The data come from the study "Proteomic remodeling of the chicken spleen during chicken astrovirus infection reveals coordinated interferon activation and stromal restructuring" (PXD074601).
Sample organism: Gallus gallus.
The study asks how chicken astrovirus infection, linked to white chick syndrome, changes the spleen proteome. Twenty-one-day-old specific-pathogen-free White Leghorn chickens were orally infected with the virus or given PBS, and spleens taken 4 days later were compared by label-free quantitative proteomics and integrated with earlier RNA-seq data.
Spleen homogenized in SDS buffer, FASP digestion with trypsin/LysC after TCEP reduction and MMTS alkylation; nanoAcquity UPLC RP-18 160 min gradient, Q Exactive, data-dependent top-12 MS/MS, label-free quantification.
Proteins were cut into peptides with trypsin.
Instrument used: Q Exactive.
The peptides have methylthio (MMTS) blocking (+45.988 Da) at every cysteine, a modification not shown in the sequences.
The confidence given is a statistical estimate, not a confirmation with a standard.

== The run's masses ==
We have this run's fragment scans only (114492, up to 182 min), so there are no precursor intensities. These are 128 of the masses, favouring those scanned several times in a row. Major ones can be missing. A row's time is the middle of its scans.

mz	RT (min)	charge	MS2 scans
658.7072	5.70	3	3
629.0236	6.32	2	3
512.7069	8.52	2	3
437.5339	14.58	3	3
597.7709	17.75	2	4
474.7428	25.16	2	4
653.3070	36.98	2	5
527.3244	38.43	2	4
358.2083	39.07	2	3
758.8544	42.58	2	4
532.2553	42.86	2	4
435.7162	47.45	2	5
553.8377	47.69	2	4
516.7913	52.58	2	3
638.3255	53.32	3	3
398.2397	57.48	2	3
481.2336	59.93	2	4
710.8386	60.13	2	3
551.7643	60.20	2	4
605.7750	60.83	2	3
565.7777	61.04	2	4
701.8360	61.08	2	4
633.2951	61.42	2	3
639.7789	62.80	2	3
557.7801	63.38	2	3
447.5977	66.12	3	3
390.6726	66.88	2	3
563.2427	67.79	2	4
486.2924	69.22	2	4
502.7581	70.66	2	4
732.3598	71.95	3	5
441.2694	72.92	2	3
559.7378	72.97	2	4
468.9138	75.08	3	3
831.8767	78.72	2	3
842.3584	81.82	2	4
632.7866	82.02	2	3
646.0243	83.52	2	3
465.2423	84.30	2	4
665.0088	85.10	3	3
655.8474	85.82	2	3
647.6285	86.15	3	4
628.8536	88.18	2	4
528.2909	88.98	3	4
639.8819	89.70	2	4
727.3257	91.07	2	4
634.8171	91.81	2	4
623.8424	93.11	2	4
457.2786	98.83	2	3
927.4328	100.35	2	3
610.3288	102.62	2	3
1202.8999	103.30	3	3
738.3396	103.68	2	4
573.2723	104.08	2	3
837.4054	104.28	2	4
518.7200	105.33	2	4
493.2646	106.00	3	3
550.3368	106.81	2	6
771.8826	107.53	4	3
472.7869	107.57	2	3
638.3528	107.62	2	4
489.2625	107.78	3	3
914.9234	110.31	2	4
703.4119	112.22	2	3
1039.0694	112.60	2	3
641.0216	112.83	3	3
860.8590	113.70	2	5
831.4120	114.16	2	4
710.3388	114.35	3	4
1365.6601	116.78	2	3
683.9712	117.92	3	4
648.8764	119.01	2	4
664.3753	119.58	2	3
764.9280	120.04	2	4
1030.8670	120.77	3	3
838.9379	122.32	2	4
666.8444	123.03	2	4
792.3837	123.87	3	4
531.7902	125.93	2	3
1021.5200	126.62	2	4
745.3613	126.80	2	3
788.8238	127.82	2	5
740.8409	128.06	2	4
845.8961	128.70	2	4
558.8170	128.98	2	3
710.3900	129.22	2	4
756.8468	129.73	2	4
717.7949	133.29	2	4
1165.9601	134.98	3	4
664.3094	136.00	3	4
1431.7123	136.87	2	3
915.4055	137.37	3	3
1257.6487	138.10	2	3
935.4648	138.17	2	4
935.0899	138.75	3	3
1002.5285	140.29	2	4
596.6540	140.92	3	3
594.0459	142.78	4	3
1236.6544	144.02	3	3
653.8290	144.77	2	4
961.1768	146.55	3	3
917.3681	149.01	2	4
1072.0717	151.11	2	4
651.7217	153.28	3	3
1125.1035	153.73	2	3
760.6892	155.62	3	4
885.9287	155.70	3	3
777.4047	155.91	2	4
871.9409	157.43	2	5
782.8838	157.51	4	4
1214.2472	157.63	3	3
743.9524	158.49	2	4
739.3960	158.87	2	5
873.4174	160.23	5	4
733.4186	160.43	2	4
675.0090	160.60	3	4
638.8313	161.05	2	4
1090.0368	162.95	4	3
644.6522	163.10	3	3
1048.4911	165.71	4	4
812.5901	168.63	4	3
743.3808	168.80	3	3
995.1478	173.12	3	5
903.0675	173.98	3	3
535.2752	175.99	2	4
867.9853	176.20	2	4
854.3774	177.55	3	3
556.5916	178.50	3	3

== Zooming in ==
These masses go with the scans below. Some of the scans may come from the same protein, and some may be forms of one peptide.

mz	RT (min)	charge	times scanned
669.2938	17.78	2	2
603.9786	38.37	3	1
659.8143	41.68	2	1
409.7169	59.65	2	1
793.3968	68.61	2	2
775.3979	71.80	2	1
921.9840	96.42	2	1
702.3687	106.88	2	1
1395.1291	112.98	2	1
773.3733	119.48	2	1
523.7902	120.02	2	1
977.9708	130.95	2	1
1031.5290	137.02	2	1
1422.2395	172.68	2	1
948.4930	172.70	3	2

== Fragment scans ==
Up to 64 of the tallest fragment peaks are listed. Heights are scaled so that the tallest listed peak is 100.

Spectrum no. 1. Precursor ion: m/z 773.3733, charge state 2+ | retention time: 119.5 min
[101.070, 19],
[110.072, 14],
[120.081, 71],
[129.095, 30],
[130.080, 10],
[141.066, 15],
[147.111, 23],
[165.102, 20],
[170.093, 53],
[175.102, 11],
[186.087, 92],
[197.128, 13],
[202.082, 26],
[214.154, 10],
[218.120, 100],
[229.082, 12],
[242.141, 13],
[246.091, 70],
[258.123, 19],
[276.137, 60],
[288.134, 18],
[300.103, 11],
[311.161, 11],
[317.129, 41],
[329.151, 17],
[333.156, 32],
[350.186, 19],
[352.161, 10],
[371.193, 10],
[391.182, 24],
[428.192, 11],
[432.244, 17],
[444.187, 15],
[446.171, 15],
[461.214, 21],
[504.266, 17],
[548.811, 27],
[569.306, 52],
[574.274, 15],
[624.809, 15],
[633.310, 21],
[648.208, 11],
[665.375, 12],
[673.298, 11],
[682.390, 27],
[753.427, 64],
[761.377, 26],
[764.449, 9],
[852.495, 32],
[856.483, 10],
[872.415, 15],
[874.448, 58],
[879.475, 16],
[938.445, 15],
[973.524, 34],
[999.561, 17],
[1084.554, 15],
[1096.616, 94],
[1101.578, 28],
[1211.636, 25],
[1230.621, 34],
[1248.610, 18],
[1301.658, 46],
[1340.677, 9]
Identified fragments: none made
Suggested sequence: none found
Part of the spectrum fits: ANFQISNSDEDPFVAIHVDAK (3+, m/z 773.04): y1 = 147.111 | b2 = 186.087 | b3 = 333.156 | y4 = 432.244 | b4 = 461.214 | y5 = 569.306 | y6 = 682.390 | y7 = 753.427 | y8 = 852.495 | y9 = 999.561 | y10 = 1096.616 | y11 = 1211.636 | y12 = 1340.677

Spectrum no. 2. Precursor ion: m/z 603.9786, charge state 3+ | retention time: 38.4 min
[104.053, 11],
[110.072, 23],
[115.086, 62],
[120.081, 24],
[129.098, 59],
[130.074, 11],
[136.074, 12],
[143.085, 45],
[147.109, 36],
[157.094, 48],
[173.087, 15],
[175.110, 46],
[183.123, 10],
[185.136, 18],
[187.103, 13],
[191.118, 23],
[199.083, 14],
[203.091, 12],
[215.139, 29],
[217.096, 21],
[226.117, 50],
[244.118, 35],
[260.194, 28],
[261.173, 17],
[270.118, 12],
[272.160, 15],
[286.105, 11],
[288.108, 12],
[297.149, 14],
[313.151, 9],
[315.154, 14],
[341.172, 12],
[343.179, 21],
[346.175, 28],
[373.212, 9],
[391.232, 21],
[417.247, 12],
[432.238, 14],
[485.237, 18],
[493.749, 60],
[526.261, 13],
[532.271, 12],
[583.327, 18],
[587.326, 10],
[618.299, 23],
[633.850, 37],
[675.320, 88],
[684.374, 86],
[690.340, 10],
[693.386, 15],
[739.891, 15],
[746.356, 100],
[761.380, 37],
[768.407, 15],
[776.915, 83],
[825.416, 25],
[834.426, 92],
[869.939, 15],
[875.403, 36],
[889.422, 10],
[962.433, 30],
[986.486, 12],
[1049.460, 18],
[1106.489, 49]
Identified fragments: y10 2+ = 583.327 | y11 2+ = 633.850 | y12 2+ = 684.374 | y14 2+ = 776.915 | y15 2+ = 834.426 | y16 2+ = 869.939 | y6-NH3 = 693.386 | y13-NH3 2+ = 739.891 | y14-NH3 2+ = 768.407 | y15-H2O 2+ = 825.416 | a2 = 115.086
Suggested sequence: AADGQTTNEVLGPQRPR (0.90)
From: WD repeat-containing protein 44 (WDR44, A0A8V0YV63)
Probably co-isolated: VGSSEAGGEAWR (2+, m/z 603.28): y3 = 432.238 | y5 = 618.299 | y6 = 675.320 | y7 = 746.356 | y8 = 875.403 | y9 = 962.433 | y10 = 1049.460 | y11 = 1106.489

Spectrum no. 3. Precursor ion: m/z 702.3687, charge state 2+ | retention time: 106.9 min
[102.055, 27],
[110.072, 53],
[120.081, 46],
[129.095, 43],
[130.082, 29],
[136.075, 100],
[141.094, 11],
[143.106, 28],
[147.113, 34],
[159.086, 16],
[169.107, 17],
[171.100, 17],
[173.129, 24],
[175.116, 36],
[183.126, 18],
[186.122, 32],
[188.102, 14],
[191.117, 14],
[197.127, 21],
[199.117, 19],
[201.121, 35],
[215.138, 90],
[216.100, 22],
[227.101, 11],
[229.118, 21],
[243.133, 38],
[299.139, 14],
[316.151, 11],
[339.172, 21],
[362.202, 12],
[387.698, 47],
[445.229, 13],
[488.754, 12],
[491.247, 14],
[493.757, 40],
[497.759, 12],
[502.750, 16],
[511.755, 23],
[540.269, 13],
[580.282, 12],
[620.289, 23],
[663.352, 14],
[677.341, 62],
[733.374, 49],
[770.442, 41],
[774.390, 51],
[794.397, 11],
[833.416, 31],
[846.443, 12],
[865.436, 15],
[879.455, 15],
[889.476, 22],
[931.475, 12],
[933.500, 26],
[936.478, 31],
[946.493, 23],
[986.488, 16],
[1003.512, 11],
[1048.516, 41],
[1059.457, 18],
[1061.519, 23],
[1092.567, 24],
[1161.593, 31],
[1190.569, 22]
Identified fragments: y1 = 147.113 | y3 = 362.202 | y4 = 491.247 | y5 = 620.289 | y6 = 733.374 | y7 = 846.443 | y8 = 933.500 | y9 = 1048.516 | y10 = 1161.593 | b2 = 243.133 | b5-H2O = 540.269 | a1 = 102.055 | a2 = 215.138 | int(IDS) = 316.151
Suggested sequence: EIIDSIIEESQK (0.99)
From: WD repeat-containing protein 44 (WDR44, A0A8V0YV63)
Probably co-isolated: NTEDLTEEWLR (2+, m/z 703.33): b2 = 216.100 | y6 = 833.416 | y7 = 946.493 | y8 = 1061.519 | y9 = 1190.569

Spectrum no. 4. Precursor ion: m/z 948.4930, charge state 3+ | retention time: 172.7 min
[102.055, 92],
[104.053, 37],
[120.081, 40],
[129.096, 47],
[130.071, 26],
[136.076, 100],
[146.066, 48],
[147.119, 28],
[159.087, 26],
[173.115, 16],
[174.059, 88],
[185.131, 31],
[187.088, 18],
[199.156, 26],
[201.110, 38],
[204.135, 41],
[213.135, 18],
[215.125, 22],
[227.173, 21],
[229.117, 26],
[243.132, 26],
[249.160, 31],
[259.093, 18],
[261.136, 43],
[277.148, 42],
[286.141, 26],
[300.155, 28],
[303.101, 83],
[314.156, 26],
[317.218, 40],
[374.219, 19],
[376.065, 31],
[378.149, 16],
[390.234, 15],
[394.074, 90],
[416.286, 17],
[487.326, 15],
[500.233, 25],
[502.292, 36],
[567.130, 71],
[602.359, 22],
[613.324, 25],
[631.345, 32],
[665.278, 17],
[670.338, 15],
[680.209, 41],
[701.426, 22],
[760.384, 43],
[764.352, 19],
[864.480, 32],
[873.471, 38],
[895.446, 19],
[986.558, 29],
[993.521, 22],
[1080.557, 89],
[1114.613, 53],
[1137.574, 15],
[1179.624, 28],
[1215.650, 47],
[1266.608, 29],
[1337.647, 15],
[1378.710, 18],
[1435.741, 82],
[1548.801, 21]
Identified fragments: y2 = 204.135 | y3 = 317.218 | y4 = 416.286 | y5 = 487.326 | y6 = 602.359 | y7 = 701.426 | y8 = 864.480 | y9 = 993.521 | y10 = 1080.557 | y11 = 1179.624 | b3 = 390.234 | b7 = 895.446 | b9 = 1137.574 | b10 = 1266.608 | b11 = 1337.647 | b6-H2O = 764.352 | a2 = 249.160 | int(AVD) = 286.141 | int(EAV) = 300.155 | imm. E = 102.055 | imm. Y = 136.076
Suggested sequence: LYLNYDLLEEAVDLVSEYVDAVLGK (0.99)
From: Nucleoporin 160 (NUP160, A0A8V0ZYG0)

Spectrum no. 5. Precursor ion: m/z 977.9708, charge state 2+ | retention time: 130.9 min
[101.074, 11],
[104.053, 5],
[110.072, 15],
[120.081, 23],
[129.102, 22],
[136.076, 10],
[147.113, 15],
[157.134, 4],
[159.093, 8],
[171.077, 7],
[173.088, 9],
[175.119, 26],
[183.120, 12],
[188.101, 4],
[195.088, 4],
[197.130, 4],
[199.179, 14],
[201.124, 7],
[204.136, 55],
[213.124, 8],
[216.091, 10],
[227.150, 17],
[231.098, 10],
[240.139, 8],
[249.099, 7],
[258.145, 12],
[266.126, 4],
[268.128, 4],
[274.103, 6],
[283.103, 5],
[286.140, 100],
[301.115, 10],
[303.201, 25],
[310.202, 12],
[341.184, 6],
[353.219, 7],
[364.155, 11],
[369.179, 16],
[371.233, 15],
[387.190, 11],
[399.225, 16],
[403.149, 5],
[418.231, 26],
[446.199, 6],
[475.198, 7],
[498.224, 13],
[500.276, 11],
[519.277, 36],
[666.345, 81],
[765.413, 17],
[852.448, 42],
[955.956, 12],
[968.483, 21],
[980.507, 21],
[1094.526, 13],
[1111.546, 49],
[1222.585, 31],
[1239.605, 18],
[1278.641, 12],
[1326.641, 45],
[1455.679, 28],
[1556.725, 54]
Identified fragments: y1 = 147.113 | y2 = 204.136 | y3 = 303.201 | y4 = 418.231 | y5 = 519.277 | y6 = 666.345 | y7 = 765.413 | y8 = 852.448 | y9 = 980.507 | y10 = 1111.546 | y11 = 1239.605 | y12 = 1326.641 | y13 = 1455.679 | y14 = 1556.725 | b3 = 286.140 | b4 = 399.225 | b5 = 500.276 | y1-H2O = 129.102 | y10-NH3 = 1094.526 | y11-NH3 = 1222.585 | b3-H2O = 268.128 | a3 = 258.145 | int(TE) = 231.098 | int(SQMQ) = 475.198 | imm. M = 104.053 | imm. F = 120.081
Suggested sequence: GDLITESQMQSVFTDVGK (0.99)
From: Nucleoporin 160 (NUP160, A0A8V0ZYG0)

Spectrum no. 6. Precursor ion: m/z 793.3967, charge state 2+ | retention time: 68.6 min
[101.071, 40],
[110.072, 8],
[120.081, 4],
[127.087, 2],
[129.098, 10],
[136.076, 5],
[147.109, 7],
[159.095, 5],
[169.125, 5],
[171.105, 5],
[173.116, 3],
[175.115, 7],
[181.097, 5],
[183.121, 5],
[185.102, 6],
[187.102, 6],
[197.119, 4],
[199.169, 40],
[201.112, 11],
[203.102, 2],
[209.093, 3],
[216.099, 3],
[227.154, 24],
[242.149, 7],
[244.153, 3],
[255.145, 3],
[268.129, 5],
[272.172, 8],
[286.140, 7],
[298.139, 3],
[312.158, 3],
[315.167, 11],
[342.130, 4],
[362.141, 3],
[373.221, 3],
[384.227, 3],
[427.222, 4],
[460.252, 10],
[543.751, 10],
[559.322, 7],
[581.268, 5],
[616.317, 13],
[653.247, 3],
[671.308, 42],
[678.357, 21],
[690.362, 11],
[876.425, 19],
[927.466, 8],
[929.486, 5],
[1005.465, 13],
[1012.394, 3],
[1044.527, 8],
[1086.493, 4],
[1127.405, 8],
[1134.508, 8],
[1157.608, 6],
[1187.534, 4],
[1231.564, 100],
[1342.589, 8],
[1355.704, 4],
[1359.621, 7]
Identified fragments: y2 = 272.172 | y3 = 373.221 | y4 = 460.252 | y5 = 559.322 | y6 = 690.362 | y8 = 876.425 | y9 = 1005.465 | y10 = 1134.508 | y11 = 1231.564 | y12 = 1359.621 | y2-NH3 = 255.145 | y12-NH3 = 1342.589 | y12-H2O 2+ = 671.308 | int(STP-H2O) = 268.129 | int(STP) = 286.140 | imm. Q = 101.071
Suggested sequence: LIQPEEGEMVSTPR (0.99)
From: Nucleoporin 160 (NUP160, A0A8V0ZYG0)

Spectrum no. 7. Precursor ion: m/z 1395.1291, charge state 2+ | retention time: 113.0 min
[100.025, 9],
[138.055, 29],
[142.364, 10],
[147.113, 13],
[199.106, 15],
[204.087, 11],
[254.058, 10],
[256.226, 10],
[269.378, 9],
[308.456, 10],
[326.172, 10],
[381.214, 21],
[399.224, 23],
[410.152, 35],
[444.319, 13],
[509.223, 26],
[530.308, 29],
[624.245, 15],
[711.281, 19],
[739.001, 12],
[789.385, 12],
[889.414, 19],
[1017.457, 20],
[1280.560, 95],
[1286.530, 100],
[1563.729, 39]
Identified fragments: y1 = 147.113 | y4 = 410.152 | y5 = 509.223 | y6 = 624.245 | y7 = 711.281 | y12 = 1286.530 | y23 2+ = 1280.560 | b3 = 326.172 | b8 = 889.414 | b9 = 1017.457 | int(PT) = 199.106 | int(PTVT) = 399.224
Suggested sequence: IDPTVTMMQVEEKPDVTYSDVGGCK with an M+1 precursor (0.90)
From: 26S proteasome regulatory subunit 7 (PSMC2, Q5ZMB8)

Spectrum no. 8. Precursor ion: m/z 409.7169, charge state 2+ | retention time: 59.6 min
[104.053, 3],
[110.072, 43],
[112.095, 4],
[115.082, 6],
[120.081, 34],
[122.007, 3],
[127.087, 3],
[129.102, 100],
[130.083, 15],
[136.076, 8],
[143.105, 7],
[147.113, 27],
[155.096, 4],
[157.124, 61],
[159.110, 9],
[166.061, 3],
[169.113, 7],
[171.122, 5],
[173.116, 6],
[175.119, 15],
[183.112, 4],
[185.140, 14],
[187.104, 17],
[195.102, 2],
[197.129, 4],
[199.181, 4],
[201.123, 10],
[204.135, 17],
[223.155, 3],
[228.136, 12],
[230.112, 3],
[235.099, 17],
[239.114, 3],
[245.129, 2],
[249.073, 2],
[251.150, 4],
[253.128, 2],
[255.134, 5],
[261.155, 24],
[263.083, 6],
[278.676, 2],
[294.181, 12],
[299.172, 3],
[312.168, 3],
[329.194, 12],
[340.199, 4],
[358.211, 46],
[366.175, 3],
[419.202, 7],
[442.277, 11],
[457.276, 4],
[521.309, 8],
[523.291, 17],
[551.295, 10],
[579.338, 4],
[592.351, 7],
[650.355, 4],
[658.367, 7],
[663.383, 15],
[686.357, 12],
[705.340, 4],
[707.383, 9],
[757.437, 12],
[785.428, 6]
Identified fragments: y1 = 147.113 | y2 = 204.135 | y3 = 261.155 | y4 = 358.211 | y5 = 457.276 | y6 2+ = 278.676 | y7 = 705.340 | b2 = 263.083 | y1-H2O = 129.102 | y2-NH3 = 187.104 | y4-H2O = 340.199
Suggested sequence: LCVVPGGK (0.99)
From: U3 small nucleolar RNA-interacting protein 2 (RRP9, A0A8V1AIT4)

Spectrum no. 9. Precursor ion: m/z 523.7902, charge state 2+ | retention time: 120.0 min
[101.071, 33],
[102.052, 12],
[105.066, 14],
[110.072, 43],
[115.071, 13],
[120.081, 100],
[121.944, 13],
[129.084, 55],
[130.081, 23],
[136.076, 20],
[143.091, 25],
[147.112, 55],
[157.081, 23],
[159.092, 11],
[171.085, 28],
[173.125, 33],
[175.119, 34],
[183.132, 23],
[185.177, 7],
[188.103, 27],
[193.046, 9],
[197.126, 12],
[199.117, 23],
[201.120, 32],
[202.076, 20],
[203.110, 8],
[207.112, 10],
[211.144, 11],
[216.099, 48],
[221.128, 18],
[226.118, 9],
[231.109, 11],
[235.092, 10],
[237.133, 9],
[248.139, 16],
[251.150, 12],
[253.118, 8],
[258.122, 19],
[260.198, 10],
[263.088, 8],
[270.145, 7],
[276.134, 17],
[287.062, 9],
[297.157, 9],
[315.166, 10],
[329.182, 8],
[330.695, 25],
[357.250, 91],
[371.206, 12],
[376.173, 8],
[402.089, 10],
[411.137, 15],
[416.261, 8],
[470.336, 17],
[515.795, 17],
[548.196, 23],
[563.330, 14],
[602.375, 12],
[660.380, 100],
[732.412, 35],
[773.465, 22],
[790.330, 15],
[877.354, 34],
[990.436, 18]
Identified fragments: y1 = 147.112 | y2 = 260.198 | y3 = 357.250 | y4 = 470.336 | y6 = 732.412 | b3 = 315.166 | b3-H2O = 297.157
Suggested sequence: NSICIIPLK (0.98)
From: U3 small nucleolar RNA-interacting protein 2 (RRP9, A0A8V1AIT4)
Probably co-isolated: NTFSQLSELHCDK (3+, m/z 523.23): b2 = 216.099 | y3 = 411.137 | y4 = 548.196 | y7 = 877.354 | y8 = 990.436

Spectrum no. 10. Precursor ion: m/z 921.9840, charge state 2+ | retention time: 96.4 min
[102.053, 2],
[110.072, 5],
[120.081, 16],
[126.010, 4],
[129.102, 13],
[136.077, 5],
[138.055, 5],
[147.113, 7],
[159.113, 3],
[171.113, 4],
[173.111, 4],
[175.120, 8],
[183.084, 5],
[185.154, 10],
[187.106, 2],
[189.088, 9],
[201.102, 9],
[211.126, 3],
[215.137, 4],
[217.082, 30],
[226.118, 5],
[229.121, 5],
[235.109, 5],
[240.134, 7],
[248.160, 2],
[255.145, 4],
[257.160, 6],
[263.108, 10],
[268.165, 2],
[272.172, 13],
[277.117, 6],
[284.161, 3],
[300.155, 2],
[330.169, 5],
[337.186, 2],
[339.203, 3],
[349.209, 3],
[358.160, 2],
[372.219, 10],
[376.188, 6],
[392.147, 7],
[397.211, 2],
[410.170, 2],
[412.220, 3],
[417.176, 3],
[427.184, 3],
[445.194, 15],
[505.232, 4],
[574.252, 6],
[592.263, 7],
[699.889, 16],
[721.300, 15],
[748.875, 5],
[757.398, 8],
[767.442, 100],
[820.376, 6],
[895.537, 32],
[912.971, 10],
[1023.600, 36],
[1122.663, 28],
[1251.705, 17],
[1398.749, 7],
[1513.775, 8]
Identified fragments: y1 = 175.120 | y2 = 272.172 | y7 = 767.442 | y8 = 895.537 | y9 = 1023.600 | y10 = 1122.663 | y11 = 1251.705 | y12 = 1398.749 | y12 2+ = 699.889 | y13 = 1513.775 | y13 2+ = 757.398 | b2 = 217.082 | b3 = 330.169 | b4 = 445.194 | b5 = 592.263 | b6 = 721.300 | b7 = 820.376 | y2-NH3 = 255.145 | b4-H2O = 427.184 | b5-H2O = 574.252 | a2 = 189.088 | parent-H2O 2+ = 912.971 | int(GL) = 171.113 | int(QK) = 257.160 | int(PGL) = 268.165 | int(FE) = 277.117 | int(GLE) = 300.155 | int(ELD) = 358.160 | int(LDF) = 376.188 | int(DFE) = 392.147 | int(PGLE) = 397.211 | int(ELDF) = 505.232 | imm. F = 120.081
Suggested sequence: SELDFEVQKPGLEVPR (0.99)
From: WD repeat-containing protein 44 (WDR44, A0A8V0YV63)

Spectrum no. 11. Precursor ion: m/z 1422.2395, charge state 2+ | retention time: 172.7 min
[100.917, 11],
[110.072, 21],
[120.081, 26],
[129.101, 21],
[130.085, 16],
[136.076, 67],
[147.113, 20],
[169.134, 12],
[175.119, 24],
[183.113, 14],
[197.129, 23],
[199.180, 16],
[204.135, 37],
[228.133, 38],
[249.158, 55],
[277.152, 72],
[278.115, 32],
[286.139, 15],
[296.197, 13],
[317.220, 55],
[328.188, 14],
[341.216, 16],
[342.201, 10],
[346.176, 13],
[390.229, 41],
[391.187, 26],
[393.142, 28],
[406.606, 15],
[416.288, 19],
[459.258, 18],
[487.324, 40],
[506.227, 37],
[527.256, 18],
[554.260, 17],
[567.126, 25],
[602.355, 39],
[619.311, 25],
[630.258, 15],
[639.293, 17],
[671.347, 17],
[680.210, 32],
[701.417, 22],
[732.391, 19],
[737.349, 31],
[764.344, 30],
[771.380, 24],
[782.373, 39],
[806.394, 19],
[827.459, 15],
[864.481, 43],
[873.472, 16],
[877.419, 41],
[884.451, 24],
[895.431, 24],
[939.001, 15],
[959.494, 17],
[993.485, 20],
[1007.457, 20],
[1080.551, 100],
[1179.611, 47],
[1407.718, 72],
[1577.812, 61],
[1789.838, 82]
Same neutral mass as scan 4, in a different charge state and at about the same time. The peaks in common include that scan's y3, y4, y5, y6, y7, y8, y10 and y11.
Identified fragments: y1 = 147.113 | y2 = 204.135 | y3 = 317.220 | y4 = 416.288 | y5 = 487.324 | y6 = 602.355 | y7 = 701.417 | y8 = 864.481 | y10 = 1080.551 | y11 = 1179.611 | y13 = 1407.718 | y15 = 1577.812 | b2 = 277.152 | b6 = 782.373 | y1-H2O = 129.101 | y1-NH3 = 130.085 | a2 = 249.158 | int(LN) = 228.133 | int(NY) = 278.115 | int(AVD) = 286.139 | int(VDL) = 328.188 | int(AVLG) = 341.216 | int(DLL) = 342.201 | int(NYD) = 393.142 | int(LNYD) = 506.227 | int(YLNY) = 554.260 | imm. Y = 136.076
Suggested sequence: LYLNYDLLEEAVDLVSEYVDAVLGK (0.99)
From: Nucleoporin 160 (NUP160, A0A8V0ZYG0)

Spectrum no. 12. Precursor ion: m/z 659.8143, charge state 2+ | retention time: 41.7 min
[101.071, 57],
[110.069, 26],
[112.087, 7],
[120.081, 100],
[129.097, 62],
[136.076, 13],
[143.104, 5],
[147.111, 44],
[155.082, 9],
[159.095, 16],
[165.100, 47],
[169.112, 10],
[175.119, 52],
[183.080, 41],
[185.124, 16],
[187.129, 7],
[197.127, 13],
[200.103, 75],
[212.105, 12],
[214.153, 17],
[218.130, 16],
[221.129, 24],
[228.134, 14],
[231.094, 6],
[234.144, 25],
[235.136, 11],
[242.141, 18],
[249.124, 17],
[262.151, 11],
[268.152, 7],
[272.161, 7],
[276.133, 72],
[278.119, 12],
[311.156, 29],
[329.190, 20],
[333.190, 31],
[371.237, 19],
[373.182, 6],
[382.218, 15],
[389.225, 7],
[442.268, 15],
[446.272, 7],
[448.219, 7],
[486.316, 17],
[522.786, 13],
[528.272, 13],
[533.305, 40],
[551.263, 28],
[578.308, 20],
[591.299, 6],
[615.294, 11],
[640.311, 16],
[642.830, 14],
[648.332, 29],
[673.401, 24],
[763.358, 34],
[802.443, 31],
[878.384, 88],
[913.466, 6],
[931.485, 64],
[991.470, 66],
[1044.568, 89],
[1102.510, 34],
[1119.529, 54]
Identified fragments: y1 = 175.119 | y2 = 262.151 | y3 = 333.190 | y4 = 446.272 | y5 = 533.305 | y6 = 648.332 | y7 = 763.358 | y8 = 878.384 | y9 = 991.470 | y10 = 1119.529 | b2 = 200.103 | y10-NH3 = 1102.510 | y10-H2O 2+ = 551.263 | y11-H2O 2+ = 615.294 | int(SLA) = 272.161 | imm. Q = 101.071 | imm. R-NH3 = 112.087
Suggested sequence: AQQLDDDSLASR (0.99)
From: WD repeat-containing protein 44 (WDR44, A0A8V0YV63)

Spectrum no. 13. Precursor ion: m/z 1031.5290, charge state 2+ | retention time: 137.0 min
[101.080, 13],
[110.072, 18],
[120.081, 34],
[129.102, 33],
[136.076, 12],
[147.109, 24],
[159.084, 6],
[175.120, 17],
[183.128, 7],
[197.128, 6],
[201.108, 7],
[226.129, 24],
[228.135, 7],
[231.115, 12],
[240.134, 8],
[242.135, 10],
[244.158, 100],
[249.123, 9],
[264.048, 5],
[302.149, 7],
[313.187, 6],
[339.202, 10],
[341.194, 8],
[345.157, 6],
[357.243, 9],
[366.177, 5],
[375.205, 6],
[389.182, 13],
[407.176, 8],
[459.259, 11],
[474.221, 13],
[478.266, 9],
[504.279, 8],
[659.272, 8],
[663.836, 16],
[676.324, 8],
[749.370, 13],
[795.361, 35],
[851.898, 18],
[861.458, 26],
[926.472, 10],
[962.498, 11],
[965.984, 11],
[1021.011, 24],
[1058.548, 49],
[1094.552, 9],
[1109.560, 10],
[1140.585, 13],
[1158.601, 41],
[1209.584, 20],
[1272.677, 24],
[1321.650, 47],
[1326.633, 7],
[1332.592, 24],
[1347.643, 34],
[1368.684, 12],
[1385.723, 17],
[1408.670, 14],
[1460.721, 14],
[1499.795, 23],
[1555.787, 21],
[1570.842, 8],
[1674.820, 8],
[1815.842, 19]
Identified fragments: y3 = 375.205 | y10 = 1058.548 | y12 = 1272.677 | y15 = 1499.795 | y16 = 1570.842 | y1-H2O = 129.102 | b7-H2O = 659.272 | imm. F = 120.081
Suggested sequence: ENFTAGGLLTPSAVTEVMPK (0.90)
From: WD repeat-containing protein 44 (WDR44, A0A8V0YV63)

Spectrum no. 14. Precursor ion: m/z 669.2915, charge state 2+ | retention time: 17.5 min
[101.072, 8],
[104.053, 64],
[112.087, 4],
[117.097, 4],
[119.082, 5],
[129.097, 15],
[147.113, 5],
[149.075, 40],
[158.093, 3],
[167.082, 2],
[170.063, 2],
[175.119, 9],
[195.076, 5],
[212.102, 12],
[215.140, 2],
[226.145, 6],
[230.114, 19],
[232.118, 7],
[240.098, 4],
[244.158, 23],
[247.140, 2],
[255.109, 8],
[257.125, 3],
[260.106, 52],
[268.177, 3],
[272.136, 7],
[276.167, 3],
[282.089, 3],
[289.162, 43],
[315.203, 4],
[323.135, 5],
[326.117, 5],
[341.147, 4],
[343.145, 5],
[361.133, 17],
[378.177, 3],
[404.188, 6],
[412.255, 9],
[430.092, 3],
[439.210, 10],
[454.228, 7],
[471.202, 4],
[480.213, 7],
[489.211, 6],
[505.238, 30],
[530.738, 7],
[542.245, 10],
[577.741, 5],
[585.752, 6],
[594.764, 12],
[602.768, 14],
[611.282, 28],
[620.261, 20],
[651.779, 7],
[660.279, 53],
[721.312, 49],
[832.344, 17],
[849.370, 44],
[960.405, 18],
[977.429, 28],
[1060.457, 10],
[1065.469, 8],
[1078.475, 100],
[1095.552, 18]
Identified fragments: y1 = 175.119 | y3 = 289.162 | y4 = 404.188 | y5 = 505.238 | y6 = 620.261 | y7 = 721.312 | y8 = 849.370 | y9 = 977.429 | y10 = 1078.475 | b2 = 260.106 | b4 = 489.211 | y1-NH3 = 158.093 | y3-NH3 = 272.136 | y8-NH3 = 832.344 | y9-NH3 = 960.405 | y9-H2O 2+ = 480.213 | y10-H2O = 1060.457 | y10-H2O 2+ = 530.738 | y11-H2O 2+ = 594.764 | b3-H2O = 343.145 | b4-H2O = 471.202 | int(QT-H2O) = 212.102 | int(QT) = 230.114 | int(QQ) = 257.125 | imm. Q = 101.072 | imm. M = 104.053 | imm. R-NH3 = 112.087
Suggested sequence: MQTQQTDTDGGR (0.99)
From: WD repeat-containing protein 44 (WDR44, A0A8V0YV63)

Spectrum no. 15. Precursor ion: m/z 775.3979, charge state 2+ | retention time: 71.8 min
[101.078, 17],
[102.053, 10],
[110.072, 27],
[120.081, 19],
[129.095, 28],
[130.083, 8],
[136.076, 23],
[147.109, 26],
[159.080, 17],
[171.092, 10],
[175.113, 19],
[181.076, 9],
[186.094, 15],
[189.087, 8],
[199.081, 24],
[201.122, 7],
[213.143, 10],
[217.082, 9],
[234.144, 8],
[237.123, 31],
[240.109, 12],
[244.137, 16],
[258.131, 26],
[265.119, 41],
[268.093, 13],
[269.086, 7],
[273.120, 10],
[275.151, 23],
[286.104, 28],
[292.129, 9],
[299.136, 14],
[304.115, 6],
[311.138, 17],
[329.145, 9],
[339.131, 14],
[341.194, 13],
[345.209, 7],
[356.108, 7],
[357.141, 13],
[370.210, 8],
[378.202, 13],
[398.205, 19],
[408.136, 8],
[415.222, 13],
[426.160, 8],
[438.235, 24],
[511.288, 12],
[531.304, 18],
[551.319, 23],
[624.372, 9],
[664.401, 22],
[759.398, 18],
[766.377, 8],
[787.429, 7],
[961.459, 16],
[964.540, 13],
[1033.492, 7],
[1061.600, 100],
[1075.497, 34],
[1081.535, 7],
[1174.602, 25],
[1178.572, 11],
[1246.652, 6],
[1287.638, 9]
Identified fragments: y3 = 438.235 | y4 = 551.319 | y5 = 664.401 | y8 = 964.540 | y9 = 1061.600 | y9 2+ = 531.304 | b2 = 217.082 | b3 = 304.115 | b3-H2O = 286.104 | b4-H2O = 357.141 | a2 = 189.087 | int(SAN) = 273.120 | int(NPS) = 299.136 | int(PSNV) = 398.205 | int(PSNVL) = 511.288 | int(PSNVLL) = 624.372 | imm. Y = 136.076
Suggested sequence: ESSANPSNVLLYQK (0.99)
From: Nucleoporin 160 (NUP160, A0A8V0ZYG0)

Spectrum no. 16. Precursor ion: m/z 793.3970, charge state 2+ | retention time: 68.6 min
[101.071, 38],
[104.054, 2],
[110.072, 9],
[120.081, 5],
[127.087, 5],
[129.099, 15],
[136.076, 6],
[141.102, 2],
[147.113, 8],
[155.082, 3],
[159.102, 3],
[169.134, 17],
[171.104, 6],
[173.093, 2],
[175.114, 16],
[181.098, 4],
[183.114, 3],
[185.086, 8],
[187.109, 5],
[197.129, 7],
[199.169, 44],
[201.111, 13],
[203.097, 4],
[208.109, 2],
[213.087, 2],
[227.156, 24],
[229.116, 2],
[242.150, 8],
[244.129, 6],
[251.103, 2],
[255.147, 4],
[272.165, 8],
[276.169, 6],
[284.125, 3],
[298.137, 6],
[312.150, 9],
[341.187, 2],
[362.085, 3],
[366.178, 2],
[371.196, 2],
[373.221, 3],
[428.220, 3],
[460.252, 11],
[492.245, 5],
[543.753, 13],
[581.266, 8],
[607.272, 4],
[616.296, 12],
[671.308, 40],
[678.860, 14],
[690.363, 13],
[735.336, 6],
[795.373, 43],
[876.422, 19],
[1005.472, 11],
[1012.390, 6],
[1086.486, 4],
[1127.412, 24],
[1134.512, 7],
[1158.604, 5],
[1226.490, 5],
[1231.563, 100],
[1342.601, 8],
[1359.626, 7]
Same precursor as scan 6 and at about the same time. The peaks in common include scan 6's y3, y4, y6, y8, y9, y10, y11 and y12.
Identified fragments: y3 = 373.221 | y4 = 460.252 | y6 = 690.363 | y8 = 876.422 | y9 = 1005.472 | y10 = 1134.512 | y11 = 1231.563 | y12 = 1359.626 | y2-NH3 = 255.147 | y12-NH3 = 1342.601 | y12-H2O 2+ = 671.308 | imm. Q = 101.071 | imm. M = 104.054
Suggested sequence: LIQPEEGEMVSTPR (0.99)
From: Nucleoporin 160 (NUP160, A0A8V0ZYG0)

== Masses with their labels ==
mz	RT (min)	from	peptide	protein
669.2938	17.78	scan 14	MQTQQTDTDGGR	WDR44
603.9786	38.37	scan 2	AADGQTTNEVLGPQRPR	WDR44
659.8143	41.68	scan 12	AQQLDDDSLASR	WDR44
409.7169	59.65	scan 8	LCVVPGGK	RRP9
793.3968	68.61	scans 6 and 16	LIQPEEGEMVSTPR	NUP160
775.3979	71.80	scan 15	ESSANPSNVLLYQK	NUP160
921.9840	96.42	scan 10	SELDFEVQKPGLEVPR	WDR44
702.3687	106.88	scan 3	EIIDSIIEESQK	WDR44
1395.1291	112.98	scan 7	IDPTVTMMQVEEKPDVTYSDVGGCK with an M+1 precursor	PSMC2
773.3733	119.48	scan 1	unassigned	-
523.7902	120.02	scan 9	NSICIIPLK	RRP9
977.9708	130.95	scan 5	GDLITESQMQSVFTDVGK	NUP160
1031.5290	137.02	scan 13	ENFTAGGLLTPSAVTEVMPK	WDR44
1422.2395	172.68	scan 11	LYLNYDLLEEAVDLVSEYVDAVLGK	NUP160
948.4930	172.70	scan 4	LYLNYDLLEEAVDLVSEYVDAVLGK	NUP160

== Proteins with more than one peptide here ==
- Scans 2, 3, 10, 12, 13 and 14: 6 peptides of WD repeat-containing protein 44 (WDR44, A0A8V0YV63). These scans cover residues 139-162, 337-372, 398-414 and 482-493 of its 985 residues.
- Scans 4, 5, 6, 11, 15 and 16: 4 peptides of Nucleoporin 160 (NUP160, A0A8V0ZYG0). These scans cover residues 138-155, 876-889, 1270-1294 and 1328-1341 of its 1365 residues.
- Scans 8 and 9: 2 peptides of U3 small nucleolar RNA-interacting protein 2 (RRP9, A0A8V1AIT4). These scans cover residues 180-187 and 457-465 of its 479 residues.